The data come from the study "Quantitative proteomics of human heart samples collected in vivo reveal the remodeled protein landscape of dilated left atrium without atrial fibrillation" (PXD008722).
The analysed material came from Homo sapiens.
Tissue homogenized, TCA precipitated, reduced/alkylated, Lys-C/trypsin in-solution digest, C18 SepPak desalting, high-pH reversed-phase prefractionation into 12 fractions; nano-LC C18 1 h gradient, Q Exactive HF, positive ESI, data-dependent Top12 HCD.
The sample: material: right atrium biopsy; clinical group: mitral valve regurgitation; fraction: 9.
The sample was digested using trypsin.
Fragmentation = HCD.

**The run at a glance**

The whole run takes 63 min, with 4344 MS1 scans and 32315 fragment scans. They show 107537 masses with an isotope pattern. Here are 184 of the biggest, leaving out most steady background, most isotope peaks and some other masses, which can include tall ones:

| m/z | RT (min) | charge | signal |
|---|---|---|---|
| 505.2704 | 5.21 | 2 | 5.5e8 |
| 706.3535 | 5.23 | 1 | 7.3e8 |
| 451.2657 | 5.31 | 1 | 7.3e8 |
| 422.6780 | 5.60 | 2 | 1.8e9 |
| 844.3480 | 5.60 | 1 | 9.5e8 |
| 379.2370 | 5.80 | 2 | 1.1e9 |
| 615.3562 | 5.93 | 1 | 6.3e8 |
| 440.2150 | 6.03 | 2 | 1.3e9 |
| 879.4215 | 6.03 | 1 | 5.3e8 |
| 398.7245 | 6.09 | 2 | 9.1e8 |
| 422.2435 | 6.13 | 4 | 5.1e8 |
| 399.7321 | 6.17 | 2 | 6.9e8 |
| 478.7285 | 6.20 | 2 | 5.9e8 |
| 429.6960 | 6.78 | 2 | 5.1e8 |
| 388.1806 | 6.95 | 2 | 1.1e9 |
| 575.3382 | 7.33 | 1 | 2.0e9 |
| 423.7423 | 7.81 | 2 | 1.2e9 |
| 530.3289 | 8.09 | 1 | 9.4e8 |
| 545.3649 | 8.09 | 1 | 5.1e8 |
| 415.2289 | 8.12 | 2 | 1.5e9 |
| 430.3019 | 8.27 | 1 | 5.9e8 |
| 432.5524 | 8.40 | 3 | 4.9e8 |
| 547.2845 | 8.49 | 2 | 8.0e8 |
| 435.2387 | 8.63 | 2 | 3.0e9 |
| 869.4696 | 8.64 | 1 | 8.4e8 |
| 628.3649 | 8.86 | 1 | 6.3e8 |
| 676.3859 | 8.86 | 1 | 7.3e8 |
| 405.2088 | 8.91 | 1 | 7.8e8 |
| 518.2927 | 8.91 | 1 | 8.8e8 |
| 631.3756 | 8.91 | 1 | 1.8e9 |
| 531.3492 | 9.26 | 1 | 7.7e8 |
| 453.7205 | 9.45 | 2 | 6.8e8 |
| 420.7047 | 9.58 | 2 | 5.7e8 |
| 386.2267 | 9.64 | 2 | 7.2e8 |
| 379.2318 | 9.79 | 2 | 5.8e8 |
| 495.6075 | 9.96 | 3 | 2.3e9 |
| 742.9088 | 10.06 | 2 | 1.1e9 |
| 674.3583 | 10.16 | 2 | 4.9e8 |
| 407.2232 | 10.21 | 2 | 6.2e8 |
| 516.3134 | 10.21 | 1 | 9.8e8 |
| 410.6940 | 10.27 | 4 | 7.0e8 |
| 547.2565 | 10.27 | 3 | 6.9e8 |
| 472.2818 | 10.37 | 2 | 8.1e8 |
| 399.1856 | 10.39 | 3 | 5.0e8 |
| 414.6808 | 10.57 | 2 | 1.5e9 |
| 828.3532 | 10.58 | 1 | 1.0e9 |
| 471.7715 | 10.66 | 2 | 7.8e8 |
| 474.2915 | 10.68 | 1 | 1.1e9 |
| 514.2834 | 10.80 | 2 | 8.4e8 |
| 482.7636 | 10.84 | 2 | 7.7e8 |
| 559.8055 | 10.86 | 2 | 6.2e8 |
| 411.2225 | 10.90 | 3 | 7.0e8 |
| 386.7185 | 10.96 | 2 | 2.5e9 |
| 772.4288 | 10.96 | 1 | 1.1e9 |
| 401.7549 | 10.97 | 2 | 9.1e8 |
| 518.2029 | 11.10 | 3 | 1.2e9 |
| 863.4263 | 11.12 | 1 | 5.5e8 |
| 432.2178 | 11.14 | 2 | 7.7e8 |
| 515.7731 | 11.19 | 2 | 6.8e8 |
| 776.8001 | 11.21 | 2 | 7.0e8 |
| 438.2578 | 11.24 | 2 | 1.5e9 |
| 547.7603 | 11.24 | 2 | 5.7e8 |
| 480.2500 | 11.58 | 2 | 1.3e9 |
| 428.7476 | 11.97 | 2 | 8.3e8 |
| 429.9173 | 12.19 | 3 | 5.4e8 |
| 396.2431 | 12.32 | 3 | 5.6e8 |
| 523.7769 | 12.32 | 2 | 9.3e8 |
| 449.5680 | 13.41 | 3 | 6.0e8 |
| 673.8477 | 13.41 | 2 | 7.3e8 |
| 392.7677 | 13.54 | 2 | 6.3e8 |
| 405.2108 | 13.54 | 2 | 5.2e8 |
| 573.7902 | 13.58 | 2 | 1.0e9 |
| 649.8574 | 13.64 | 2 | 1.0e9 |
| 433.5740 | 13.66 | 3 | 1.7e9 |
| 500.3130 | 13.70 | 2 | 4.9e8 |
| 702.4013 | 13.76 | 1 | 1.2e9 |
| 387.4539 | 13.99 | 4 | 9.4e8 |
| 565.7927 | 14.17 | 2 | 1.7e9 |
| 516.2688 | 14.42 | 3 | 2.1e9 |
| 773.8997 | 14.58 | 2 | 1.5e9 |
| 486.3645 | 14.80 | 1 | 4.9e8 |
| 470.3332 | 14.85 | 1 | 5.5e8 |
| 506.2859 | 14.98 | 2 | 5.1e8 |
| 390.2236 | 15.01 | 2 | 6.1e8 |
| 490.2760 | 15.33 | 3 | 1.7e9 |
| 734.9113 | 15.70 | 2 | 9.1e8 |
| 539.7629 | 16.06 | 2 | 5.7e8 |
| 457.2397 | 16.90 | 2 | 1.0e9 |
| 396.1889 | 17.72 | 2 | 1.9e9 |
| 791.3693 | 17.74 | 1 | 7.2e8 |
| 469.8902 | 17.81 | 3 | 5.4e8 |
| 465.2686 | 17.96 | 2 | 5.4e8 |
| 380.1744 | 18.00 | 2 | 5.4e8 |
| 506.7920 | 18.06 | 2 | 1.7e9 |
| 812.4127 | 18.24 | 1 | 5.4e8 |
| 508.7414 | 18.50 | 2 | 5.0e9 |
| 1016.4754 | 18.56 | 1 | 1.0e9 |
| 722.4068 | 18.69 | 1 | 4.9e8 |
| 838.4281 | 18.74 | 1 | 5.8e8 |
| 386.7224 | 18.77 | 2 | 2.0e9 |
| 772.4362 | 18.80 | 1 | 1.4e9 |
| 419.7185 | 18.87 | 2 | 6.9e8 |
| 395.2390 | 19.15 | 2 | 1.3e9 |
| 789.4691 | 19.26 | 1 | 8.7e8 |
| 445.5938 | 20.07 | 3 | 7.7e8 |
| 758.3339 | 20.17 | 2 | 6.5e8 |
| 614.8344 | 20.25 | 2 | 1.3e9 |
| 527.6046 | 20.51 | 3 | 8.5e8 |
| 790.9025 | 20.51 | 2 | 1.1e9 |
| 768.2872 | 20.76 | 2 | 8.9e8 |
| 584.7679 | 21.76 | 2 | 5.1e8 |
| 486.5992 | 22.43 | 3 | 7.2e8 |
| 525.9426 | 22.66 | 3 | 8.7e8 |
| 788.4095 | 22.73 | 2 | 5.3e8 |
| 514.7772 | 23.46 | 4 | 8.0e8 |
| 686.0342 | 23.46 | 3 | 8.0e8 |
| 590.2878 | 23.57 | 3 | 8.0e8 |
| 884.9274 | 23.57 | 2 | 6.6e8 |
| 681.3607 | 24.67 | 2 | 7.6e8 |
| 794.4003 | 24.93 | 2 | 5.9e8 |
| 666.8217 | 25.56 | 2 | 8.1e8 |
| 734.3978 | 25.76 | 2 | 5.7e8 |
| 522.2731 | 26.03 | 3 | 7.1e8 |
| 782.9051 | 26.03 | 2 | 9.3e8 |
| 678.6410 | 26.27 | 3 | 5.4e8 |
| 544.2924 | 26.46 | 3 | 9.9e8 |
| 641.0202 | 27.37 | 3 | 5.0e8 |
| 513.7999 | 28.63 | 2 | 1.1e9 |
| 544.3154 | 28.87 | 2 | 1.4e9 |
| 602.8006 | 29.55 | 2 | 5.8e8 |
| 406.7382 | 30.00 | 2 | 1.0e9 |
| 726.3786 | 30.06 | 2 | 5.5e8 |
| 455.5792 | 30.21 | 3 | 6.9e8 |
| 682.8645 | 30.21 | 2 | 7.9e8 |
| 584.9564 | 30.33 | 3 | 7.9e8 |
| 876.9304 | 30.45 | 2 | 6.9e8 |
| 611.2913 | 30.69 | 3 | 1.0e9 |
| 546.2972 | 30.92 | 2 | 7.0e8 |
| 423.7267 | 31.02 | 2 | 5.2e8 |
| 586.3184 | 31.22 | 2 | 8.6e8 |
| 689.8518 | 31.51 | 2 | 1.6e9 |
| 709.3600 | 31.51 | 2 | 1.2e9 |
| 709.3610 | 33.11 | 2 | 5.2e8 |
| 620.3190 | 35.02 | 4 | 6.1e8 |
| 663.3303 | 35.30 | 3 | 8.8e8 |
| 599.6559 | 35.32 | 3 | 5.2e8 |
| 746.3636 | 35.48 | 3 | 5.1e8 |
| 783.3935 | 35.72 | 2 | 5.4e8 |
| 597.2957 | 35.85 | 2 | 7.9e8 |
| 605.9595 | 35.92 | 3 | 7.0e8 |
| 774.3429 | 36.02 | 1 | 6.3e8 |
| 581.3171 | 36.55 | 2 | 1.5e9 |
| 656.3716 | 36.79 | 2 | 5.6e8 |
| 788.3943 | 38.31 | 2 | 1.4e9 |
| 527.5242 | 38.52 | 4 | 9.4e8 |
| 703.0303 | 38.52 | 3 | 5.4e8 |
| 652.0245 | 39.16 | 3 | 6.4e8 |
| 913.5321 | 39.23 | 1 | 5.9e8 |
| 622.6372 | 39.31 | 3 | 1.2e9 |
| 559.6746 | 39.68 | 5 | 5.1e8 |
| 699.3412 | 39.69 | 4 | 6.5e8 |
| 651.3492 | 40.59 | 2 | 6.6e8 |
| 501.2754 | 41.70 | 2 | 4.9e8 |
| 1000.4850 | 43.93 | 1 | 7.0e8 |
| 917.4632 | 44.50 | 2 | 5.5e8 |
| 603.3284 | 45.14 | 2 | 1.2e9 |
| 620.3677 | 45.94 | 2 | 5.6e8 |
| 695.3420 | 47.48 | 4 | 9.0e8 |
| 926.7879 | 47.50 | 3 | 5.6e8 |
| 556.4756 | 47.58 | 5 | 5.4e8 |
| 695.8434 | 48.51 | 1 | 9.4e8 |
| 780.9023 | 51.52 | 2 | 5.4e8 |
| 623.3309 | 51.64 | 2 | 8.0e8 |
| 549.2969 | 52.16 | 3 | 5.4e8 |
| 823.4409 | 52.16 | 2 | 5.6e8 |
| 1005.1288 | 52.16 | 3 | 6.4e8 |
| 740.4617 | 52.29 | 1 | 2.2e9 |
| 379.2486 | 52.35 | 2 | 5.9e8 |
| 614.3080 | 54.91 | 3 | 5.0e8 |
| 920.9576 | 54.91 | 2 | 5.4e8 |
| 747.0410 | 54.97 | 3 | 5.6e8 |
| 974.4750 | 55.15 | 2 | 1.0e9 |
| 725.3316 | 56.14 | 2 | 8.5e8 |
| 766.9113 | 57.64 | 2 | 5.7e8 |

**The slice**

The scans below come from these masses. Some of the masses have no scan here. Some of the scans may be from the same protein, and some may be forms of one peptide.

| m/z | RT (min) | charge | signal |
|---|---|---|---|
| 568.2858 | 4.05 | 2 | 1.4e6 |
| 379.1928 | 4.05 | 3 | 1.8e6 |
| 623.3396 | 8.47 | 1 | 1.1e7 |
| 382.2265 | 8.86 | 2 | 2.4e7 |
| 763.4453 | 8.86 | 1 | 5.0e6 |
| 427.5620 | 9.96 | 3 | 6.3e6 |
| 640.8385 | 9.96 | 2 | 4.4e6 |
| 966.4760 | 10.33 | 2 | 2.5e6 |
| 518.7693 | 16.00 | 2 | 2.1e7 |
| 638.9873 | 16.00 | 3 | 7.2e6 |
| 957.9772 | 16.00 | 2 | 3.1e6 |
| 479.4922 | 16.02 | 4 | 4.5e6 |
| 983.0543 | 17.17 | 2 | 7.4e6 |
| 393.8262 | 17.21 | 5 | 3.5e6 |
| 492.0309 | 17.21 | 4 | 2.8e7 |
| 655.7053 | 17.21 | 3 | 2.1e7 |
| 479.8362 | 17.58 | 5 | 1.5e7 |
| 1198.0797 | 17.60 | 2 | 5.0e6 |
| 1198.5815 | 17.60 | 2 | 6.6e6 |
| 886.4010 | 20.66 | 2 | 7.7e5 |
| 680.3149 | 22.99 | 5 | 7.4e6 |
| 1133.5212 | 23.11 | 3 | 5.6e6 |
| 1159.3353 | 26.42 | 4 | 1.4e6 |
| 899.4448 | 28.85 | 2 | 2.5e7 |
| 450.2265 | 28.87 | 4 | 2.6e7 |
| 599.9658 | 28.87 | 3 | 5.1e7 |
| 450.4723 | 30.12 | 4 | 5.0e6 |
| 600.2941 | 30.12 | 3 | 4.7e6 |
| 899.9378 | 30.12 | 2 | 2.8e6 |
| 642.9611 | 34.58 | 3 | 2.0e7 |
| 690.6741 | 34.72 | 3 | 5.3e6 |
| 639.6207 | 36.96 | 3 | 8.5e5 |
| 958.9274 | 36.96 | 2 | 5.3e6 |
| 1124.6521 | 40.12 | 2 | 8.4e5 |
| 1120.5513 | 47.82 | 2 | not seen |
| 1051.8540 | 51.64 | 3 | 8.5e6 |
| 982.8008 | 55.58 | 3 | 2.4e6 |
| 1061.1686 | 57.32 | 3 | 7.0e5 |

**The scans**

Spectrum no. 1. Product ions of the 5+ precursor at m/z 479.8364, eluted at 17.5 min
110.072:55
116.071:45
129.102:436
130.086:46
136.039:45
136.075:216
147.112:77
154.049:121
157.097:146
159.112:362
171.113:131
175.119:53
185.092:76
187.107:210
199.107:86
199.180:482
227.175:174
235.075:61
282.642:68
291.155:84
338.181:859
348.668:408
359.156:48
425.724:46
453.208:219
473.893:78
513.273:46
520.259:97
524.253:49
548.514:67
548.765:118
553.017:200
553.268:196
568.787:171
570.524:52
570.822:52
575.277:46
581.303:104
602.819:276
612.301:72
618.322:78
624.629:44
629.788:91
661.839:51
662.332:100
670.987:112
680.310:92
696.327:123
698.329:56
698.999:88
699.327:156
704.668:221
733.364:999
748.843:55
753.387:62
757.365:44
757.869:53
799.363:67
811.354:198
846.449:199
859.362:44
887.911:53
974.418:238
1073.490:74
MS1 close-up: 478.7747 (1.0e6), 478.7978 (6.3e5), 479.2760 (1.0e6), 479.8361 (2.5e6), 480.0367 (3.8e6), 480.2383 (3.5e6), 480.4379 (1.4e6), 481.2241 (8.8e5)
Call: VSPTGEKVTHTGQVYDDKDYR
P(correct): 99%
Protein: NADH dehydrogenase [ubiquinone] iron-sulfur protein 6, mitochondrial (NDUFS6, O75380)
Ions assigned:
110.072  immonium H
136.075  immonium Y
157.097  int(SP-CO)
159.112  a2
171.113  int(PT-CO)
175.119  y1
185.092  int(SP)
187.107  b2
199.107  int(PT)
282.642  y4-NH3^2
291.155  y4^2
338.181  y2
348.668  y5^2
359.156  int(DDK)
453.208  y3
581.303  y4
629.788  y10^2
661.839  b13^2
670.987  y17^3
680.310  y11^2
696.327  y5
704.668  y18^3
748.843  y12^2
799.363  y13^2
811.354  y6
974.418  y7
1073.490  y8

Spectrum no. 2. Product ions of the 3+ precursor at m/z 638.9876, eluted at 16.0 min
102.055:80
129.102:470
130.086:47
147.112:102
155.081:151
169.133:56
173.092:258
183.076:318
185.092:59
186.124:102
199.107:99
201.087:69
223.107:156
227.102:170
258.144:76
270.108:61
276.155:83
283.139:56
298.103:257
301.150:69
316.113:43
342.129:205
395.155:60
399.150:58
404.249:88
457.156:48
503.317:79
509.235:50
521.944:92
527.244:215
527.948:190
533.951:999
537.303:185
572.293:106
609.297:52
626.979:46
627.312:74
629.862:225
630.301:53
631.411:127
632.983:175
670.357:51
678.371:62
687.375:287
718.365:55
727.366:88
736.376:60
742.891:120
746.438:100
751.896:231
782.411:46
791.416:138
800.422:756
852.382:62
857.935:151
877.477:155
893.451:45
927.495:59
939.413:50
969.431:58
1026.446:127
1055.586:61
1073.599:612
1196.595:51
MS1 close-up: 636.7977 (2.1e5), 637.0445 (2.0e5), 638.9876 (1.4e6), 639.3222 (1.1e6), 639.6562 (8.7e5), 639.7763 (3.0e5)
Call: EADPEDGKPVMDKVKEK
P(correct): 99%
Protein: Calpastatin (CAST, P20810)
Ions assigned:
102.055  a1
129.102  y1-H2O
130.086  y1-NH3
147.112  y1
173.092  a2
183.076  b2-H2O
186.124  int(GK)
199.107  int(PE-CO)
201.087  b2
227.102  int(PE)
258.144  y2-H2O
276.155  y2
298.103  b3-H2O
301.150  int(DGK)
316.113  b3
342.129  int(DPE)
395.155  b4-H2O
399.150  int(PEDG)
404.249  y3
457.156  int(DPED)
503.317  y4
527.244  int(PEDGK)
533.951  y14^3
537.303  y9^2
572.293  y15^3
629.862  y11^2
631.411  y5
632.983  precursor-H2O^3
670.357  int(PVMDKV)
678.371  y12-H2O^2
687.375  y12^2
742.891  y13-H2O^2
746.438  y6
751.896  y13^2
791.416  y14-H2O^2
800.422  y14^2
857.935  y15^2
877.477  y7
893.451  y16^2
1055.586  y9-H2O
1073.599  y9
Probably mixed in: SYSSGGEDGYVR [z=2] - y5 609.297, y8 852.382, y9 939.413, y10 1026.446

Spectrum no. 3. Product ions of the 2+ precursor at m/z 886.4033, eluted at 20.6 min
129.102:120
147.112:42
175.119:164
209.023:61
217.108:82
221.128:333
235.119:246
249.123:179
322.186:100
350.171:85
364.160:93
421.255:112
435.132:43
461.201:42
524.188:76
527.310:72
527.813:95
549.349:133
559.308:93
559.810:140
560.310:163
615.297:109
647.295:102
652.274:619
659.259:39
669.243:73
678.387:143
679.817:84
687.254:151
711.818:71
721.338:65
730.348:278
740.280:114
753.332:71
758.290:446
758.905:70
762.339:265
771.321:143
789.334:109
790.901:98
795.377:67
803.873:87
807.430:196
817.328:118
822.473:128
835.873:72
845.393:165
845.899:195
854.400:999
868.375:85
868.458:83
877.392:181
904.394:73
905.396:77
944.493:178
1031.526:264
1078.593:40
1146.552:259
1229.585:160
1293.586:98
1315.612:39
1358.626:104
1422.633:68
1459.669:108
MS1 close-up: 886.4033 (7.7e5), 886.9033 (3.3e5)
Call: TFTEM(ox)DSHEEKVFR
P(correct): 99%
Protein: Coatomer subunit delta (ARCN1, P48444)
Ions assigned:
175.119  y1
221.128  a2
249.123  b2
322.186  y2
350.171  b3
421.255  y3
461.201  b4-H2O
549.349  y4
615.297  y10-CH4SO^2
647.295  y10^2
678.387  y5
679.817  y11-CH4SO^2
711.818  y11^2
753.332  y12-H2O^2
762.339  y12^2
803.873  y13-CH4SO^2
807.430  y6
835.873  y13^2
854.400  precursor-CH4SO^2
877.392  precursor-H2O^2
944.493  y7
1031.526  y8
1146.552  y9
1229.585  y10-CH4SO
1293.586  y10
1358.626  y11-CH4SO
1422.633  y11
1459.669  y12-CH4SO

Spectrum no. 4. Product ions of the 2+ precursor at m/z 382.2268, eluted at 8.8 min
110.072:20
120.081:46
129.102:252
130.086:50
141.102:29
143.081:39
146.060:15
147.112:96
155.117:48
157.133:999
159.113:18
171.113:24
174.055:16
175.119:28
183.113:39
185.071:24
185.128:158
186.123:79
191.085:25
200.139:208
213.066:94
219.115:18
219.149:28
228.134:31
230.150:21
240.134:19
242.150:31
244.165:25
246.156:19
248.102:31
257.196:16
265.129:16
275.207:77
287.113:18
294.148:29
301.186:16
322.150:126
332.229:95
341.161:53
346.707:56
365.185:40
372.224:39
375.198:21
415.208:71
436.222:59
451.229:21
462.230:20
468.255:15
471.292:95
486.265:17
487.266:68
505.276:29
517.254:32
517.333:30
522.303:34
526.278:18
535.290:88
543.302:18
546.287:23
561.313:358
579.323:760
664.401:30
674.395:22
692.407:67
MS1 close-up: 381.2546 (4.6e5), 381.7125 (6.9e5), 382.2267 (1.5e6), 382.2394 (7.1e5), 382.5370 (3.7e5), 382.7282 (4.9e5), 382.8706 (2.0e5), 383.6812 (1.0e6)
Call: AIGW(kyn)GKK
P(correct): 90%
Protein: Metaxin-2 (MTX2, O75431)
Ions assigned:
129.102  y1-H2O
130.086  y1-NH3
147.112  y1
157.133  a2
171.113  int(IG)
185.128  b2
186.123  int(GK)
242.150  b3
248.102  int(GW(kyn))
257.196  y2-H2O
275.207  y2
332.229  y3
346.707  y6^2
505.276  y4-NH3
522.303  y4
579.323  y5
692.407  y6

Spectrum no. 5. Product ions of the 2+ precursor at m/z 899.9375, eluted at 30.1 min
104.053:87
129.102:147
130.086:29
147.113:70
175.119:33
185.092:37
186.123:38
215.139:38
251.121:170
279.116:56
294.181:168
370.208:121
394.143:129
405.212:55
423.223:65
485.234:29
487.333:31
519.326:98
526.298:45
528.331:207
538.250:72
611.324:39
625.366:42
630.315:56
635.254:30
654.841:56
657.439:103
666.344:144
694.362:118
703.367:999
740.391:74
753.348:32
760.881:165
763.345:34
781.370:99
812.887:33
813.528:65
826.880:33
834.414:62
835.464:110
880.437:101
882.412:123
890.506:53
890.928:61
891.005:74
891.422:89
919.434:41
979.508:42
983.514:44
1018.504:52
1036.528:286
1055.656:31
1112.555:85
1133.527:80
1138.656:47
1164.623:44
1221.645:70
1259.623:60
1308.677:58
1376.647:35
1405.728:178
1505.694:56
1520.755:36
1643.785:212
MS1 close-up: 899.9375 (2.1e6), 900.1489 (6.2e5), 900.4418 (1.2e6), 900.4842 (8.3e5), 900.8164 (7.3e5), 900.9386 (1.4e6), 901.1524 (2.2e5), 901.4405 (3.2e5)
Call: MFDPSGKGVVN(deam)KDEFK
P(correct): 99%
Protein: Myosin regulatory light chain 2, atrial isoform (MYL7, Q01449)
Ions assigned:
104.053  immonium M
129.102  y1-H2O
130.086  y1-NH3
147.113  y1
185.092  int(PS)
186.123  int(GK)
251.121  a2
279.116  b2
294.181  y2
370.208  int(PSGK)
394.143  b3
405.212  y3-H2O
423.223  y3
526.298  int(PSGKGV)
538.250  y4
611.324  y11^2
635.254  b6
654.841  y12^2
666.344  y5
694.362  y13-H2O^2
703.367  y13^2
753.348  b14^2
760.881  y14^2
763.345  b7
781.370  y6
826.880  b15^2
834.414  y15^2
880.437  y7
890.928  precursor-H2O^2
891.422  precursor-NH3^2
919.434  b9
979.508  y8
1018.504  b10
1036.528  y9
1133.527  b11
1164.623  y10
1221.645  y11
1308.677  y12
1376.647  b13
1405.728  y13
1505.694  b14
1520.755  y14

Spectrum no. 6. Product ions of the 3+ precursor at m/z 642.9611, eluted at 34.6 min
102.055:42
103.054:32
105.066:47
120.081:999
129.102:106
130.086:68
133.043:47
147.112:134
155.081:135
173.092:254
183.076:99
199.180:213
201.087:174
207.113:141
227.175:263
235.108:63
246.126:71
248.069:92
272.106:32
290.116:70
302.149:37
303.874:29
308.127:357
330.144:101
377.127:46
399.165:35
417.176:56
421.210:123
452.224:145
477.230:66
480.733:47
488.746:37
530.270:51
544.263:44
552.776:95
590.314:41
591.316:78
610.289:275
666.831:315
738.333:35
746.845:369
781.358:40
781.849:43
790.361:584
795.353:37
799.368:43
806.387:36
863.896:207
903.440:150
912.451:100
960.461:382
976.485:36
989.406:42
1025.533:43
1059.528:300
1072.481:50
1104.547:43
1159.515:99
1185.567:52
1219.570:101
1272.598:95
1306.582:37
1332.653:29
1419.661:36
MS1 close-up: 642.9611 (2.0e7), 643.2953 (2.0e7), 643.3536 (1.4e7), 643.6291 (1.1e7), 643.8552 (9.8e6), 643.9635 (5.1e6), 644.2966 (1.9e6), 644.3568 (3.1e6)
Call: unknown

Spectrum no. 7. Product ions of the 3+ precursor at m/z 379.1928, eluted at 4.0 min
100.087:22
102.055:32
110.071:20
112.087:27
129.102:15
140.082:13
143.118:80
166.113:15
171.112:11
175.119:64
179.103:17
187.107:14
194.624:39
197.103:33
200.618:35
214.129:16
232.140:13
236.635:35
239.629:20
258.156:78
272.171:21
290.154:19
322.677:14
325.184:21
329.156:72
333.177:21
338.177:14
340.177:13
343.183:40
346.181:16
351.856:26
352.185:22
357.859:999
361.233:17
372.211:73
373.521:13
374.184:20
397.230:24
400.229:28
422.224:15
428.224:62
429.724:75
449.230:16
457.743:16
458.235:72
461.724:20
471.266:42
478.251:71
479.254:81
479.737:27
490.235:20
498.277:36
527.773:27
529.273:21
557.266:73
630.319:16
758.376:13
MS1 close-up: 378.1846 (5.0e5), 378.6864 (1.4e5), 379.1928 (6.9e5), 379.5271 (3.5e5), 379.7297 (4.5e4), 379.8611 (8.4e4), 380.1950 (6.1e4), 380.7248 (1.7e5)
Call: GRDVETM(ox)RR
P(correct): 99%
Protein: Importin subunit alpha-4 (KPNA3, O00505)
Ions assigned:
102.055  immonium E
112.087  immonium R-NH3
166.113  y2^2
175.119  y1
197.103  b2-NH3
214.129  b2
239.629  y3^2
258.156  y4-CH4SO^2
290.154  y4^2
329.156  b3
357.859  precursor-CH4SO^3
400.229  a4
428.224  b4
429.724  y7-CH4SO^2
461.724  y7^2
478.251  y3
529.273  a5
557.266  b5

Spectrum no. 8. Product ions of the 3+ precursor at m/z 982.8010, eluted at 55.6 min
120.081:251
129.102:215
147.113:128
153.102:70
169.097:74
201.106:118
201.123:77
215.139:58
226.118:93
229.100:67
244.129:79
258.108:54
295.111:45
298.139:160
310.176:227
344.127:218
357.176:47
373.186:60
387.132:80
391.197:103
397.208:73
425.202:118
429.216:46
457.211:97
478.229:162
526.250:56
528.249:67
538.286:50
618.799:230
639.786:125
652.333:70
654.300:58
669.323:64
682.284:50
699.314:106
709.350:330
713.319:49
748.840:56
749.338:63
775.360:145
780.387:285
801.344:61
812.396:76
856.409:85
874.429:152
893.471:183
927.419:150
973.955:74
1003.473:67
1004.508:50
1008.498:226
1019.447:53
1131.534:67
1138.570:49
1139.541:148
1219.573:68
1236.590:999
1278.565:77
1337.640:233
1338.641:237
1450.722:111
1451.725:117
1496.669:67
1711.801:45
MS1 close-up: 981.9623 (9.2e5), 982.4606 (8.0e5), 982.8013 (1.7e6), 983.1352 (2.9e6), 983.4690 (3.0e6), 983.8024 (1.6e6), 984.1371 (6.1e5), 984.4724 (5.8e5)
Call: DKFSPAEVEQM(ox)FALTPMDLAGNIDYK
P(correct): 99%
Protein: Myosin regulatory light chain 2, atrial isoform (MYL7, Q01449)
Ions assigned:
120.081  immonium F
129.102  y1-H2O
147.113  y1
169.097  int(PA)
201.106  int(PM-CO)
215.139  int(LT)
226.118  b2-H2O
229.100  int(PM)
244.129  b2
258.108  int(EQ)
295.111  int(M(ox)F)
298.139  int(PAE)
310.176  y2
344.127  int(PMD)
357.176  int(VEQ)
373.186  b3-H2O
391.197  b3
397.208  int(PAEV)
425.202  y3
457.211  int(PMDL)
478.229  b4
526.250  int(PAEVE)
528.249  int(PMDLA)
538.286  y4
618.799  y11^2
639.786  b11^2
652.333  y5
669.323  y12^2
709.350  y6
713.319  b12^2
748.840  b13^2
749.338  b13^2 M+1
775.360  b7
780.387  y7
874.429  b8
893.471  y8
1003.473  b9
1008.498  y9
1131.534  b10
1139.541  y10
1219.573  y11-NH3
1236.590  y11
1278.565  b11
1337.640  y12
1338.641  y12 M+1
1450.722  y13
1451.725  y13 M+1
1496.669  b13

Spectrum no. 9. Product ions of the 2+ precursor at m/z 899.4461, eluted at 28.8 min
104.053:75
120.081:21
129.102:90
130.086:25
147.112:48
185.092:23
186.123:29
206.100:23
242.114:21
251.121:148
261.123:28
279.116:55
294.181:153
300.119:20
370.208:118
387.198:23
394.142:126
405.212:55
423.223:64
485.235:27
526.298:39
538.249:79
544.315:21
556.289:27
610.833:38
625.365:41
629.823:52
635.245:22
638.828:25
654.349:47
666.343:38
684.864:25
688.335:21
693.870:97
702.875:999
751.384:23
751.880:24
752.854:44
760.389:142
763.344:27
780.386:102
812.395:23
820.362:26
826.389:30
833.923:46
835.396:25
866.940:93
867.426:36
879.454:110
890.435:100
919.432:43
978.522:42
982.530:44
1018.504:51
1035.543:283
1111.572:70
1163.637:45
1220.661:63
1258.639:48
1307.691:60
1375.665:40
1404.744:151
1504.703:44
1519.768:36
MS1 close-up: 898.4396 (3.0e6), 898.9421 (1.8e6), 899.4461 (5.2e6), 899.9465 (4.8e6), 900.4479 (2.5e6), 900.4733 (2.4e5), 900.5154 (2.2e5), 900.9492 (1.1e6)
Against scan 5, the neutral mass is about 0.98 Da lighter. The peaks in common include scan 5's b7, b9, b10, y1, y2, y3, y4 and y5. Moved by the same mass, divided by the ion's charge: that scan's b13 to 1375.665, b14 to 1504.703, b14^2 to 752.854, b15^2 to 826.389, y6 to 780.386.
Call: MFDPSGKGVVNKDEFK
P(correct): 99%
Protein: Myosin regulatory light chain 2, atrial isoform (MYL7, Q01449)
Ions assigned:
104.053  immonium M
120.081  immonium F
129.102  y1-H2O
130.086  y1-NH3
147.112  y1
185.092  int(PS)
186.123  int(GK)
242.114  int(PSG)
251.121  a2
279.116  b2
294.181  y2
300.119  int(DPS)
370.208  int(PSGK)
394.142  b3
405.212  y3-H2O
423.223  y3
526.298  int(PSGKGV)
538.249  y4
610.833  y11^2
635.245  b6
654.349  y12^2
666.343  y5
688.335  b13^2
693.870  y13-H2O^2
702.875  y13^2
751.384  y14-H2O^2
751.880  y14-NH3^2
752.854  b14^2
760.389  y14^2
763.344  b7
780.386  y6
820.362  b8
826.389  b15^2
833.923  y15^2
879.454  y7
890.435  precursor-H2O^2
919.432  b9
978.522  y8
1018.504  b10
1035.543  y9
1163.637  y10
1220.661  y11
1307.691  y12
1375.665  b13
1404.744  y13
1504.703  b14
1519.768  y14

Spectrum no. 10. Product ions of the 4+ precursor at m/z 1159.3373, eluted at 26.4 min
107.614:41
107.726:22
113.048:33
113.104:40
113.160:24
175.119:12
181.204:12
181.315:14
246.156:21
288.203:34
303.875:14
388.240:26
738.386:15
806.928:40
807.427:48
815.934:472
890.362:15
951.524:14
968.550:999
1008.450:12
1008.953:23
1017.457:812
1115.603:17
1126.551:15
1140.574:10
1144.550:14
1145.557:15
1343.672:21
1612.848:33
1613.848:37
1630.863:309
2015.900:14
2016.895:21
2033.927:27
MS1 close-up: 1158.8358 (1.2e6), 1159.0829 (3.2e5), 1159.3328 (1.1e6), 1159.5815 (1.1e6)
Call: no confident match

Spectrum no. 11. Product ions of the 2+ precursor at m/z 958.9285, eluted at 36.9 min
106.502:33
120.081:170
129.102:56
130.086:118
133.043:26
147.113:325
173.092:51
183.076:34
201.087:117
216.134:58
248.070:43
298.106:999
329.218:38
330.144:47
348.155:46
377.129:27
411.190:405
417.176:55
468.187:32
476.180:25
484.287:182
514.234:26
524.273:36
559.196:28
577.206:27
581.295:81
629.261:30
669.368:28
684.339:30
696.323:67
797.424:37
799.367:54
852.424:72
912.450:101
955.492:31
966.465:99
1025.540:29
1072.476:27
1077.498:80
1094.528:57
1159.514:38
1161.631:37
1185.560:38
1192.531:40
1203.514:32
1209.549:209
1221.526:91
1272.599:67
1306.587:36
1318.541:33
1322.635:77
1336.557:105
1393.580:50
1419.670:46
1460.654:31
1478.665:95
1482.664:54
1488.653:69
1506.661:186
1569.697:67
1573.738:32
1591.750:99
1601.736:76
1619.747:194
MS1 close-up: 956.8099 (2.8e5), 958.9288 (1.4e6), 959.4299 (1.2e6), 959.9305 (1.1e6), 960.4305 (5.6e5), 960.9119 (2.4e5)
Call: EAFSC(cam)IDQNRDGIIC(triox)K
P(correct): 90%
Protein: Myosin regulatory light chain 2, atrial isoform (MYL7, Q01449)
Ions assigned:
120.081  immonium F
129.102  y1-H2O
130.086  y1-NH3
133.043  immonium C(cam)
147.113  y1
173.092  a2
183.076  b2-H2O
201.087  b2
248.070  int(SC(cam))
298.106  y2
330.144  b3-H2O
348.155  b3
411.190  y3
417.176  b4-H2O
476.180  int(SC(cam)ID)
514.234  int(DQNR)
524.273  y4
577.206  b5-H2O
581.295  y5
696.323  y6
852.424  y7
966.465  y8
1077.498  y9-NH3
1094.528  y9
1192.531  y10-NH3
1203.514  b10-H2O
1209.549  y10
1221.526  b10
1318.541  b11-H2O
1322.635  y11
1336.557  b11
1393.580  b12
1478.665  a13
1482.664  y12
1488.653  b13-H2O
1506.661  b13
1569.697  y13
1591.750  a14
1601.736  b14-H2O
1619.747  b14

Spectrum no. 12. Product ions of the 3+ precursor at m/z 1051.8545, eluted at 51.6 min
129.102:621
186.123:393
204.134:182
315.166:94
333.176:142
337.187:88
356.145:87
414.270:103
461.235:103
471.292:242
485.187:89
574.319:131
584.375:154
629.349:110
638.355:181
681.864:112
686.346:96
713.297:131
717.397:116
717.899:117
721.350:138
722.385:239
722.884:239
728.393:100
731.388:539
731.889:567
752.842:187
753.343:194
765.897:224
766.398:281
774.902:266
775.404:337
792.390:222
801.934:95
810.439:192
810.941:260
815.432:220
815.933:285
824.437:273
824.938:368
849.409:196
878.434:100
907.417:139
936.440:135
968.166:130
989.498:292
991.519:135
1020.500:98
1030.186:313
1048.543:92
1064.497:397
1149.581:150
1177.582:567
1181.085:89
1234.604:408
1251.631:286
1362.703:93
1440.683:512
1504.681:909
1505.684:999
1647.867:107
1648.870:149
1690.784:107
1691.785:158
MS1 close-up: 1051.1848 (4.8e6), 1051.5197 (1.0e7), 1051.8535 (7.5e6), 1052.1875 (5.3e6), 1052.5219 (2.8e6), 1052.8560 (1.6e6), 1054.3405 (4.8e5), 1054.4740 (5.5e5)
Call: ADLRETYSQLGKVSVPEEELDAM(ox)LQEGK isolated at M+2
P(correct): 99%
Protein: Myosin regulatory light chain 2, atrial isoform (MYL7, Q01449)
Ions assigned:
129.102  y1-H2O
186.123  y2-H2O
204.134  y2
315.166  y3-H2O
333.176  y3
356.145  int(PEE)
414.270  int(KVSV)
461.235  y4
485.187  int(PEEE)
574.319  y5
686.346  b6
713.297  int(PEEELD)
721.350  y6
722.385  b13-H2O^2
722.884  b13-H2O^2 M+1
728.393  y7-CH4SO
731.388  b13^2
731.889  b13^2 M+1
752.842  y13^2
753.343  y13^2 M+1
765.897  b14-H2O^2
766.398  b14-H2O^2 M+1
774.902  b14^2
775.404  b14^2 M+1
792.390  y7
815.432  b15-H2O^2
815.933  b15-H2O^2 M+1
824.437  b15^2
824.938  b15^2 M+1
849.409  b7
907.417  y8
936.440  b8
1020.500  y9
1064.497  b9
1149.581  a10
1177.582  b10
1234.604  b11
1362.703  b12
1440.683  y13-CH4SO
1504.681  y13
1505.684  y13 M+1
1647.867  b15
1648.870  b15 M+1
1690.784  y15
1691.785  y15 M+1

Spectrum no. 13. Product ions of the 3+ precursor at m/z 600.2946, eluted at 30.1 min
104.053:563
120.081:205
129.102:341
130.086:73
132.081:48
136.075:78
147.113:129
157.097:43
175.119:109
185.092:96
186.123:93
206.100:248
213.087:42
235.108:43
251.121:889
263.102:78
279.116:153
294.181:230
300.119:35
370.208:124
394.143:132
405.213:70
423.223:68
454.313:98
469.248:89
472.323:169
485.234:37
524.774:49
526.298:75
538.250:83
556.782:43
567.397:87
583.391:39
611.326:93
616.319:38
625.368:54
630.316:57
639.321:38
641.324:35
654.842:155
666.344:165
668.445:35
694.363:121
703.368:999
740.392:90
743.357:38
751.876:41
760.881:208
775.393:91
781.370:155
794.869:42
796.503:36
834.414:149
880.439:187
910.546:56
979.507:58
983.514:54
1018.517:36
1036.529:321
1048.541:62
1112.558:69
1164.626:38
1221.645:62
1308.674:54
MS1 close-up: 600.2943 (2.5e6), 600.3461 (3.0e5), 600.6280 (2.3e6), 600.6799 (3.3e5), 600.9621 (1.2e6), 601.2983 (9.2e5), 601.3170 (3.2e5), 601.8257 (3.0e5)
The same neutral mass as scan 5, in a different charge state and at about the same time. The peaks in common include scan 5's y10, y11, y11^2, y12, y12^2, y13^2, y14^2 and y15^2.
Call: MFDPSGKGVVN(deam)KDEFK
P(correct): 99%
Protein: Myosin regulatory light chain 2, atrial isoform (MYL7, Q01449)
Ions assigned:
104.053  immonium M
120.081  immonium F
129.102  y1-H2O
130.086  y1-NH3
147.113  y1
157.097  int(GV)
185.092  int(PS)
186.123  int(GK)
213.087  int(DP)
235.108  int(FD-CO)
251.121  a2
263.102  int(FD)
279.116  b2
294.181  y2
300.119  int(DPS)
370.208  int(PSGK)
394.143  b3
405.213  y3-H2O
423.223  y3
469.248  y13^3
526.298  int(PSGKGV)
538.250  y4
611.326  y11^2
654.842  y12^2
666.344  y5
694.363  y13-H2O^2
703.368  y13^2
751.876  y14-H2O^2
760.881  y14^2
781.370  y6
834.414  y15^2
880.439  y7
979.507  y8
1036.529  y9
1164.626  y10
1221.645  y11
1308.674  y12

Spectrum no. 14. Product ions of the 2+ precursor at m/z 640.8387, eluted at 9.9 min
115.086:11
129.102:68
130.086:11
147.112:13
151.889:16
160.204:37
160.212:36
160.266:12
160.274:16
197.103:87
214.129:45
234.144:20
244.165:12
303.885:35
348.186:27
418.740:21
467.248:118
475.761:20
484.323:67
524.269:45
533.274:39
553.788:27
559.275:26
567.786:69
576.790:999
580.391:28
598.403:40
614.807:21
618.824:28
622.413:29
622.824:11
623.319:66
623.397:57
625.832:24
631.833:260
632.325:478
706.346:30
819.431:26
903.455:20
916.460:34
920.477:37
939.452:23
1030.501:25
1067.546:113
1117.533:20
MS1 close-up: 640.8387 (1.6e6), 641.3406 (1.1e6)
Call: GRFTISRDNSK
P(correct): 99%
Protein: Immunoglobulin heavy variable 3-64D (IGHV3-64D, A0A0J9YX35) (or a close relative)
Ions assigned:
129.102  y1-H2O
130.086  y1-NH3
147.112  y1
197.103  b2-NH3
214.129  b2
234.144  y2
348.186  y3
467.248  b8^2
524.269  b9^2
559.275  b10-NH3^2
567.786  b10^2
631.833  precursor-H2O^2
632.325  precursor-NH3^2
706.346  y6
819.431  y7
903.455  y8-NH3
916.460  b8-NH3
920.477  y8
1030.501  b9-NH3
1067.546  y9
1117.533  b10-NH3

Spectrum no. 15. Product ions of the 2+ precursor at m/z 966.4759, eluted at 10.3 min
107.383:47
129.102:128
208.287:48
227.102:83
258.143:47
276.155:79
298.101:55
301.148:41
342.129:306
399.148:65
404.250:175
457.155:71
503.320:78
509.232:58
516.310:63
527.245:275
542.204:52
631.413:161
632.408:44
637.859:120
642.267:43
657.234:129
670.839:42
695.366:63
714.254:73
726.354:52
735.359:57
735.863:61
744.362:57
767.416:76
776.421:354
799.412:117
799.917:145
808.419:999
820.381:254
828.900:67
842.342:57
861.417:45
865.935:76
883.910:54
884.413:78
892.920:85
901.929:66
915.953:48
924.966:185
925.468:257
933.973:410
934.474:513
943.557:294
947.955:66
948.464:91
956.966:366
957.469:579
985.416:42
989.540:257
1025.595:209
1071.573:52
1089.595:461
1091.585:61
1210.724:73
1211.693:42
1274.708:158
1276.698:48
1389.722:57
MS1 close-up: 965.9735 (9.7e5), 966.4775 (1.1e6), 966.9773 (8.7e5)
Call: EADPEDGKPVM(ox)DKVKEK isolated at M+1
P(correct): 95%
Protein: Calpastatin (CAST, P20810)
Ions assigned:
129.102  y1-H2O
227.102  int(PE)
258.143  y2-H2O
276.155  y2
298.101  b3-H2O
301.148  int(DGK)
342.129  int(DPE)
399.148  int(PEDG)
404.250  y3
457.155  int(DPED)
503.320  y4
527.245  int(PEDGK)
542.204  b5
631.413  y5
637.859  y11^2
657.234  b6
695.366  y12^2
714.254  b7
776.421  y14-CH4SO^2
799.412  y14-H2O^2
799.917  y14-H2O^2 M+1
808.419  y14^2
842.342  b8
865.935  y15^2
883.910  b16-H2O^2
884.413  b16-NH3^2
892.920  b16^2
933.973  precursor-CH4SO^2
934.474  precursor-CH4SO^2 M+1
956.966  precursor-H2O^2
957.469  precursor-NH3^2
1025.595  y9-CH4SO
1071.573  y9-H2O
1089.595  y9
1274.708  y11
1389.722  y12

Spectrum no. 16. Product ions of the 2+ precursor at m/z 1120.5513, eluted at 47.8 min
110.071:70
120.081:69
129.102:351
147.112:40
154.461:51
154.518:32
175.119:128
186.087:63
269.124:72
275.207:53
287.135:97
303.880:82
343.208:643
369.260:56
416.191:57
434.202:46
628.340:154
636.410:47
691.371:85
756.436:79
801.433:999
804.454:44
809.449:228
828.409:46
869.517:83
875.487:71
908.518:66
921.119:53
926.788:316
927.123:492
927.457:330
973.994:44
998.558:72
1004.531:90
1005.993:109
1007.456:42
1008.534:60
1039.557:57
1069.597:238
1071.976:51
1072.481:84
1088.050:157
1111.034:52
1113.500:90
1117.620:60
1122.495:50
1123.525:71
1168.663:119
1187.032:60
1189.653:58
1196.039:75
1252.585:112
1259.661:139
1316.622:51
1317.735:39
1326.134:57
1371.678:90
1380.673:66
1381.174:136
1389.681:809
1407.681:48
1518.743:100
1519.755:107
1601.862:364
Call: VEKDTM(ox)SDQALEALSASLGTR isolated at M+2
P(correct): 80%
Runners-up: VEKDTM(ox)SDQ(deam)ALEALSASLGTR isolated at M+1 - 5%
Protein: Calpastatin (CAST, P20810)
Ions assigned, taking the likeliest candidate:
175.119  y1
691.371  y7
804.454  y8
875.487  y9
1004.531  y10
1111.034  precursor-NH3^2
1117.620  y11

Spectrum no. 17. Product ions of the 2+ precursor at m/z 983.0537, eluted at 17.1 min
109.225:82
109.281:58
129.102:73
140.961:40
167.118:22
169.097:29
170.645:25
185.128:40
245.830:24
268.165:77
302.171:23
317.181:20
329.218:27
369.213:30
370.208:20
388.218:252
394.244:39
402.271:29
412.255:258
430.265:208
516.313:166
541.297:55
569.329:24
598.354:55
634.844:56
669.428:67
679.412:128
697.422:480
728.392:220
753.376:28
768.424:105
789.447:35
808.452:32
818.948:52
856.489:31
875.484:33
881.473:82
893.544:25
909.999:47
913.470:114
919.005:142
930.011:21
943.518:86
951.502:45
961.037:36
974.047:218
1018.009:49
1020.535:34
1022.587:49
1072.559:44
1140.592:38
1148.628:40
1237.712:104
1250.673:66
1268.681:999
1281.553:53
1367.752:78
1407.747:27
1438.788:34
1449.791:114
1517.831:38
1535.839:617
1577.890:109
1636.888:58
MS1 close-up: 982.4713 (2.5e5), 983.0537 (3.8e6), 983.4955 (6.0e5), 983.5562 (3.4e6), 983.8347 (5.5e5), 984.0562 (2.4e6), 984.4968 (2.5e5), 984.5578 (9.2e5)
Call: KSLTPAVPVESKPDKPSGK
P(correct): 99%
Protein: Calpastatin (CAST, P20810)
Ions assigned:
129.102  y1-H2O
169.097  int(PA)
268.165  int(PAV)
302.171  int(SLT)
329.218  b3
369.213  int(TPAV)
370.208  y4-H2O
388.218  y4
402.271  a4
412.255  b4-H2O
430.265  b4
516.313  y5
541.297  int(PVESK)
598.354  b6
634.844  y12^2
669.428  a7
679.412  b7-H2O
697.422  b7
728.392  y7
768.424  y15^2
789.447  b15^2
818.948  y16^2
856.489  y8
875.484  y17^2
893.544  b9
909.999  b18^2
919.005  y18^2
943.518  y9
974.047  precursor-H2O^2
1022.587  b10
1072.559  y10
1237.712  b12
1250.673  y12-H2O
1268.681  y12
1367.752  y13
1438.788  y14
1449.791  b14
1517.831  y15-H2O
1535.839  y15
1577.890  b15
1636.888  y16

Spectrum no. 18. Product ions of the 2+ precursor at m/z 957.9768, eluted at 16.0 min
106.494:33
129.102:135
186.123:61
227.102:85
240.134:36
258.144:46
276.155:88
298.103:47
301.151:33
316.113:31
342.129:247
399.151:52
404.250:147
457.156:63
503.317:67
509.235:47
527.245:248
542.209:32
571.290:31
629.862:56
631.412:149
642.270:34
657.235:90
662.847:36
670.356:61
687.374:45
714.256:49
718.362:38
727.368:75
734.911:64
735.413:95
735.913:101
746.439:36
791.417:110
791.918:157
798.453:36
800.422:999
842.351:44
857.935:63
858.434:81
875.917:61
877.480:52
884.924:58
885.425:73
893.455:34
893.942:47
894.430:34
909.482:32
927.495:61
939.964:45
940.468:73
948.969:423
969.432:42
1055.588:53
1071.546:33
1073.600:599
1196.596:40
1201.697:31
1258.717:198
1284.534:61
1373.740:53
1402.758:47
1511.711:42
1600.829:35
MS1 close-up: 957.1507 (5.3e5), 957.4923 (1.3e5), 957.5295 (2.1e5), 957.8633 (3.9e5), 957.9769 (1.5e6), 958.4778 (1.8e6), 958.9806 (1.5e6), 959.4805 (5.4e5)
Same neutral mass as scan 2, in a different charge state and at about the same time. The peaks in common include that scan's y6, y7, y9, y11^2, y12^2, y14^2, y15^2 and y16^2.
Call: EADPEDGKPVMDKVKEK
P(correct): 99%
Protein: Calpastatin (CAST, P20810)
Ions assigned:
129.102  y1-H2O
186.123  int(GK)
227.102  int(PE)
258.144  y2-H2O
276.155  y2
298.103  b3-H2O
301.151  int(DGK)
316.113  b3
342.129  int(DPE)
399.151  int(PEDG)
404.250  y3
457.156  int(DPED)
503.317  y4
527.245  int(PEDGK)
542.209  b5
571.290  int(PVMDK)
629.862  y11^2
631.412  y5
657.235  b6
670.356  int(PVMDKV)
687.374  y12^2
714.256  b7
746.439  y6
791.417  y14-H2O^2
791.918  y14-H2O^2 M+1
800.422  y14^2
842.351  b8
857.935  y15^2
858.434  y15^2 M+1
875.917  b16-H2O^2
877.480  y7
884.924  b16^2
885.425  b16^2 M+1
893.455  y16^2
948.969  precursor-H2O^2
1055.588  y9-H2O
1073.600  y9
1201.697  y10
1258.717  y11
1284.534  b12
1373.740  y12
1511.711  b14

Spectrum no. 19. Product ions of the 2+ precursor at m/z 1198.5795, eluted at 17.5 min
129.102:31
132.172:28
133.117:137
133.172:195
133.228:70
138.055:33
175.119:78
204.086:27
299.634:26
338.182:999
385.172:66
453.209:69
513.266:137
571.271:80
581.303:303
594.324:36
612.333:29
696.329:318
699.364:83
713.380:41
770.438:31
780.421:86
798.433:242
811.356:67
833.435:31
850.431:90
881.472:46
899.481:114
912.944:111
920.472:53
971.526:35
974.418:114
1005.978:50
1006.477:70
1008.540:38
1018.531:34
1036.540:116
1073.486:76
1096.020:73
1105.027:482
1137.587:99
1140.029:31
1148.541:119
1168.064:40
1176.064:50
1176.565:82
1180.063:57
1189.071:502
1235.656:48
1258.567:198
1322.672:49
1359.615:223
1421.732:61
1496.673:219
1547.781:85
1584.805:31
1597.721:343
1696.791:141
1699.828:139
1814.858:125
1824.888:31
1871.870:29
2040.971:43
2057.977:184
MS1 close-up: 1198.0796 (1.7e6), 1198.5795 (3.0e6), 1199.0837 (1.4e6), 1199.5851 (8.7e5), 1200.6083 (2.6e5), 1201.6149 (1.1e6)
Call: VSPTGEKVTHTGQVYDDKDYR isolated at M+1
P(correct): 99%
Protein: NADH dehydrogenase [ubiquinone] iron-sulfur protein 6, mitochondrial (NDUFS6, O75380)
Ions assigned:
175.119  y1
338.182  y2
385.172  int(PTGE)
453.209  y3
513.266  int(PTGEK)
571.271  b6
581.303  y4
612.333  int(PTGEKV)
696.329  y5
699.364  b7
770.438  a8
780.421  b8-H2O
798.433  b8
811.356  y6
881.472  b9-H2O
899.481  b9
912.944  y15^2
974.418  y7
1005.978  y17^2
1006.477  y17^2 M+1
1008.540  a10
1018.531  b10-H2O
1036.540  b10
1073.486  y8
1096.020  y19-H2O^2
1105.027  y19^2
1137.587  b11
1140.029  y20-NH3^2
1148.541  y20^2
1189.071  precursor-H2O^2
1258.567  y10
1322.672  b13
1359.615  y11
1421.732  b14
1496.673  y12
1584.805  b15
1597.721  y13
1696.791  y14
1699.828  b16
1814.858  b17
1824.888  y15
2057.977  b19

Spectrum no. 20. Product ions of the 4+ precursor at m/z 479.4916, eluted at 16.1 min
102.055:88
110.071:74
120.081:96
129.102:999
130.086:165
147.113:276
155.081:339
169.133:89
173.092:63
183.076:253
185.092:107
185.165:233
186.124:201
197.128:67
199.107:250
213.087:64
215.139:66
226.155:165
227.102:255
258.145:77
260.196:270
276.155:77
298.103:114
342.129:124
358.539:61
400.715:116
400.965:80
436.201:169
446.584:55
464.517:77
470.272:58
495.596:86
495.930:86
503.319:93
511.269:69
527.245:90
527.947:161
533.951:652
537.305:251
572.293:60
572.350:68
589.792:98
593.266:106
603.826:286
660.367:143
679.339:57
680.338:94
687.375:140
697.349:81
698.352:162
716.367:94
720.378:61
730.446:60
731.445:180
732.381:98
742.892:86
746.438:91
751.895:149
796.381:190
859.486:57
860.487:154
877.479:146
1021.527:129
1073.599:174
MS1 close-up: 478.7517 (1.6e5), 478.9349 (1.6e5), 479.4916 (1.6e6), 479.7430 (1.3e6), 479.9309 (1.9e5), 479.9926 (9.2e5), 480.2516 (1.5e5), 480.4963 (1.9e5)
The same neutral mass as scan 18, in a different charge state and at about the same time. The peaks in common include scan 18's y2, y4, y6, y7, y9 and y12^2.
Call: EADPEDGKPVMDKVKEK
P(correct): 99%
Protein: Calpastatin (CAST, P20810)
Ions assigned:
102.055  a1
129.102  y1-H2O
130.086  y1-NH3
147.113  y1
173.092  a2
183.076  b2-H2O
258.145  y2-H2O
276.155  y2
298.103  b3-H2O
342.129  int(DPE)
358.539  y9^3
400.715  y14^4
400.965  y14^4 M+1
503.319  y4
527.245  int(PEDGK)
533.951  y14^3
537.305  y9^2
572.293  y15^3
687.375  y12^2
742.892  y13-H2O^2
746.438  y6
751.895  y13^2
877.479  y7
1073.599  y9

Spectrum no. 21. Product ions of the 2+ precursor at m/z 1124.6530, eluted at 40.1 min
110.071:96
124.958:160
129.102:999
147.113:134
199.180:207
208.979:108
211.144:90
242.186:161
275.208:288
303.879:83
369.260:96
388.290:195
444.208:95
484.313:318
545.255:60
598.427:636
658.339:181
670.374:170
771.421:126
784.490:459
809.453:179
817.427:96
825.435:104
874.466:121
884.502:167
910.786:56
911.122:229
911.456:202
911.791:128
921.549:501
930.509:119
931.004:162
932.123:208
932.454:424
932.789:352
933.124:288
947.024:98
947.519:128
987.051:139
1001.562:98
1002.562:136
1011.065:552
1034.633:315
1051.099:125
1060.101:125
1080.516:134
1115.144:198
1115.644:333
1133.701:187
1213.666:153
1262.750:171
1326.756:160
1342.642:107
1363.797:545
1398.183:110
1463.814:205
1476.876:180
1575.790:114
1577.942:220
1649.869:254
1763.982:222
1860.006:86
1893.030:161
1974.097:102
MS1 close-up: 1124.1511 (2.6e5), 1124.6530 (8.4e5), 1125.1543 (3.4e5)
Call: LIKEGETITEVIHGEPIIKK isolated at M+1
P(correct): 99%
Protein: Periostin (POSTN, Q15063)
Ions assigned:
110.071  immonium H
129.102  y1-H2O
147.113  y1
199.180  a2
211.144  int(PI)
242.186  int(IK)
275.208  y2
388.290  y3
444.208  int(KEGE)
484.313  b4
598.427  y5
670.374  b6
771.421  b7
784.490  y7
825.435  b15^2
884.502  b8
921.549  y8
930.509  b17^2
931.004  b17^2 M+1
947.024  y17^2
947.519  y17^2 M+1
987.051  b18^2
1002.562  y18-NH3^2
1011.065  y18^2
1034.633  y9
1051.099  b19^2
1115.144  precursor-H2O^2
1115.644  precursor-NH3^2
1133.701  y10
1213.666  b11
1262.750  y11
1326.756  b12
1363.797  y12
1463.814  b13
1476.876  y13
1577.942  y14
1649.869  b15
1763.982  y16
1860.006  b17
1893.030  y17

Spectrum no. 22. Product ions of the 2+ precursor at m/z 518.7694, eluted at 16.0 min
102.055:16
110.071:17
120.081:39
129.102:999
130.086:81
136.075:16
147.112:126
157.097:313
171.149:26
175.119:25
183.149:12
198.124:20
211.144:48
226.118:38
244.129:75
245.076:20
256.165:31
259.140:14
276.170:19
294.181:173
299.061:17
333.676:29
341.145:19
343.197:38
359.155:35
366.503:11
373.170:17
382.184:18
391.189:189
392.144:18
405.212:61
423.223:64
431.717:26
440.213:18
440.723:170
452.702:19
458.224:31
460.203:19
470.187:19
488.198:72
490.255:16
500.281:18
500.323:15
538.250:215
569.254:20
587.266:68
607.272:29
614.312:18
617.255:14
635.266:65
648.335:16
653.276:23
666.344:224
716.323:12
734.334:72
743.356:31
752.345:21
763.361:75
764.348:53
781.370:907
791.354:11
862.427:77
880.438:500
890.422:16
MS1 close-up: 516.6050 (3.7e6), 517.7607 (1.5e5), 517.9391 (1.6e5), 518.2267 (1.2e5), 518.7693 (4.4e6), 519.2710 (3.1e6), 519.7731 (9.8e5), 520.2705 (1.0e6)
Compared with scan 5, this peptide measures about 762.34 Da lighter. Shared peaks include that scan's y1, y2, y3, y4, y5, y6 and y7. Shifted by that mass: scan 5's b9 to 157.097 (b2 here), b10 to 256.165 (b3 here), b13 to 614.312 (b6 here), b14 to 743.356 (b7 here).
Call: GVVN(deam)KDEFK
P(correct): 99%
Protein: Myosin regulatory light chain 2, atrial isoform (MYL7, Q01449)
Ions assigned:
102.055  immonium E
120.081  immonium F
129.102  a2
130.086  y1-NH3
147.112  y1
157.097  b2
244.129  int(N(deam)K)
245.076  int(DE)
256.165  b3
276.170  y2-H2O
294.181  y2
333.676  y5^2
343.197  int(VN(deam)K)
359.155  int(N(deam)KD)
373.170  int(KDE)
382.184  y6-H2O^2
391.189  y6^2
392.144  int(DEF)
405.212  y3-H2O
423.223  y3
431.717  y7-H2O^2
440.723  y7^2
458.224  int(VN(deam)KD)
488.198  int(N(deam)KDE)
490.255  y8^2
538.250  y4
614.312  b6
648.335  y5-H2O
666.344  y5
743.356  b7
763.361  y6-H2O
764.348  y6-NH3
781.370  y6
862.427  y7-H2O
880.438  y7
890.422  b8

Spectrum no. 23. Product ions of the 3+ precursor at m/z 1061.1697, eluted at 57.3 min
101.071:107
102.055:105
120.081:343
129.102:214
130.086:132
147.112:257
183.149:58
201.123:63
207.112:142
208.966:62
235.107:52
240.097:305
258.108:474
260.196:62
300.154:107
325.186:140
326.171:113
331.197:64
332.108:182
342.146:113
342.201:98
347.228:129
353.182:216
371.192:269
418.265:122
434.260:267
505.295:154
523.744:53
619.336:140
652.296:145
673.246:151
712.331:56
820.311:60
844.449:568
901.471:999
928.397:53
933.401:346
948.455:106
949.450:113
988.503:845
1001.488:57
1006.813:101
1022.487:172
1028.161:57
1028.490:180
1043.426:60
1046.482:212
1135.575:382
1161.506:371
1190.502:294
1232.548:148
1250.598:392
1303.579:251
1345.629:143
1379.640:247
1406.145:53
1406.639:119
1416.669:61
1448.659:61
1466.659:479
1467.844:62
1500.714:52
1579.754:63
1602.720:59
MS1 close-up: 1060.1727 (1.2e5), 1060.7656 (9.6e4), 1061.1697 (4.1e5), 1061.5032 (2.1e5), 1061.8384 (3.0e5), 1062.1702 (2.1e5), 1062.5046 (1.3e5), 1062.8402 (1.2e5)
Call: EQLPPM(ox)SEDFLLDALSEDFSGPQNASSLK
P(correct): 99%
Protein: Calpastatin (CAST, P20810)
Ions assigned:
101.071  immonium Q
102.055  a1
120.081  immonium F
129.102  y1-H2O
130.086  y1-NH3
147.112  y1
201.123  int(LS)
207.112  int(FS-CO)
235.107  int(FS)
240.097  b2-H2O
258.108  b2
260.196  y2
300.154  int(LDA)
332.108  int(SED)
342.146  int(PPM(ox))
342.201  int(LLD)
347.228  y3
353.182  b3-H2O
371.192  b3
434.260  y4
505.295  y5
619.336  y6
673.246  int(PPM(ox)SED)
712.331  b6
844.449  y8
901.471  y9
928.397  b8
988.503  y10
1043.426  b9
1135.575  y11
1190.502  b10
1250.598  y12
1303.579  b11
1379.640  y13
1406.145  y26^2
1406.639  y26^2 M+1
1416.669  b12
1448.659  y14-H2O
1466.659  y14
1579.754  y15
1602.720  b14

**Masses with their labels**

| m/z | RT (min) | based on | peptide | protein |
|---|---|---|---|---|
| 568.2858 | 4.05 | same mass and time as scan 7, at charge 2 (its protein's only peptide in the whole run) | GRDVETM(ox)RR | KPNA3 (rests on one peptide) |
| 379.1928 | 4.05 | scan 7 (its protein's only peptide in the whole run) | GRDVETM(ox)RR | KPNA3 (rests on one peptide) |
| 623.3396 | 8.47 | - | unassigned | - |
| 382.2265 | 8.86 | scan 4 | AIGW(kyn)GKK | MTX2 |
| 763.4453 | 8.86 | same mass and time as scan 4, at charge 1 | AIGW(kyn)GKK | MTX2 |
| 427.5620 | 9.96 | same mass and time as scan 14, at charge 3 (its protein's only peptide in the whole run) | GRFTISRDNSK | IGHV3-64D (or a close relative) (rests on one peptide) |
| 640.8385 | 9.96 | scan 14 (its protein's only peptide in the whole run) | GRFTISRDNSK | IGHV3-64D (or a close relative) (rests on one peptide) |
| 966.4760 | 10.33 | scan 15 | EADPEDGKPVM(ox)DKVKEK isolated at M+1 | CAST |
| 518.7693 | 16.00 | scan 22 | GVVN(deam)KDEFK | MYL7 |
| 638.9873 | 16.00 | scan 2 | EADPEDGKPVMDKVKEK | CAST |
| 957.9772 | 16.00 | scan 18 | EADPEDGKPVMDKVKEK | CAST |
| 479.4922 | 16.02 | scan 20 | EADPEDGKPVMDKVKEK | CAST |
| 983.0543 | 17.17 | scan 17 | KSLTPAVPVESKPDKPSGK | CAST |
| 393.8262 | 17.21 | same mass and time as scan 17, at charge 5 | KSLTPAVPVESKPDKPSGK | CAST |
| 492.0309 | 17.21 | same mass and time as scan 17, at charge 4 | KSLTPAVPVESKPDKPSGK | CAST |
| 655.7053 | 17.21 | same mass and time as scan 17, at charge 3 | KSLTPAVPVESKPDKPSGK | CAST |
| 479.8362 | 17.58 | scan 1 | VSPTGEKVTHTGQVYDDKDYR | NDUFS6 |
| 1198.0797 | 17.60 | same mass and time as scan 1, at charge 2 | VSPTGEKVTHTGQVYDDKDYR | NDUFS6 |
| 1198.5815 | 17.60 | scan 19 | VSPTGEKVTHTGQVYDDKDYR isolated at M+1 | NDUFS6 |
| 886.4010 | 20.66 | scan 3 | TFTEM(ox)DSHEEKVFR | ARCN1 |
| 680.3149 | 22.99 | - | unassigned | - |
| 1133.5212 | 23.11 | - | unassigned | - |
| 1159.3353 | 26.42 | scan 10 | unassigned | - |
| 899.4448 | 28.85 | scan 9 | MFDPSGKGVVNKDEFK | MYL7 |
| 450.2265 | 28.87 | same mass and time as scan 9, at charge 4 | MFDPSGKGVVNKDEFK | MYL7 |
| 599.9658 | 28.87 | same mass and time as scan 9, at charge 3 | MFDPSGKGVVNKDEFK | MYL7 |
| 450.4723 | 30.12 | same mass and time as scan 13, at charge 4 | MFDPSGKGVVN(deam)KDEFK | MYL7 |
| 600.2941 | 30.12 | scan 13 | MFDPSGKGVVN(deam)KDEFK | MYL7 |
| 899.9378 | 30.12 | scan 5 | MFDPSGKGVVN(deam)KDEFK | MYL7 |
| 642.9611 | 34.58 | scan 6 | unassigned | - |
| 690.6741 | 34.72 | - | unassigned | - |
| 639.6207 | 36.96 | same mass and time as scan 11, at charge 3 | EAFSC(cam)IDQNRDGIIC(triox)K | MYL7 |
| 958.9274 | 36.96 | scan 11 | EAFSC(cam)IDQNRDGIIC(triox)K | MYL7 |
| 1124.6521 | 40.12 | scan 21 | LIKEGETITEVIHGEPIIKK isolated at M+1 | POSTN |
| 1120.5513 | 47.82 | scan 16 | VEKDTM(ox)SDQALEALSASLGTR isolated at M+2 (uncertain) | CAST |
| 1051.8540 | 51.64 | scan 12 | ADLRETYSQLGKVSVPEEELDAM(ox)LQEGK isolated at M+2 | MYL7 |
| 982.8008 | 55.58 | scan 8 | DKFSPAEVEQM(ox)FALTPMDLAGNIDYK | MYL7 |
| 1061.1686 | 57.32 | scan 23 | EQLPPM(ox)SEDFLLDALSEDFSGPQNASSLK | CAST |

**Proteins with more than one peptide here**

- Scans 2, 15, 16, 17, 18, 20 and 23: 4 peptides of Calpastatin (CAST, P20810). These scans cover residues 132-150, 281-301, 445-461 and 501-529 of its 708 residues.
- Scans 5, 8, 9, 11, 12, 13 and 22: 5 peptides of Myosin regulatory light chain 2, atrial isoform (MYL7, Q01449). These scans cover residues 39-82, 113-128 and 136-161 of its 175 residues.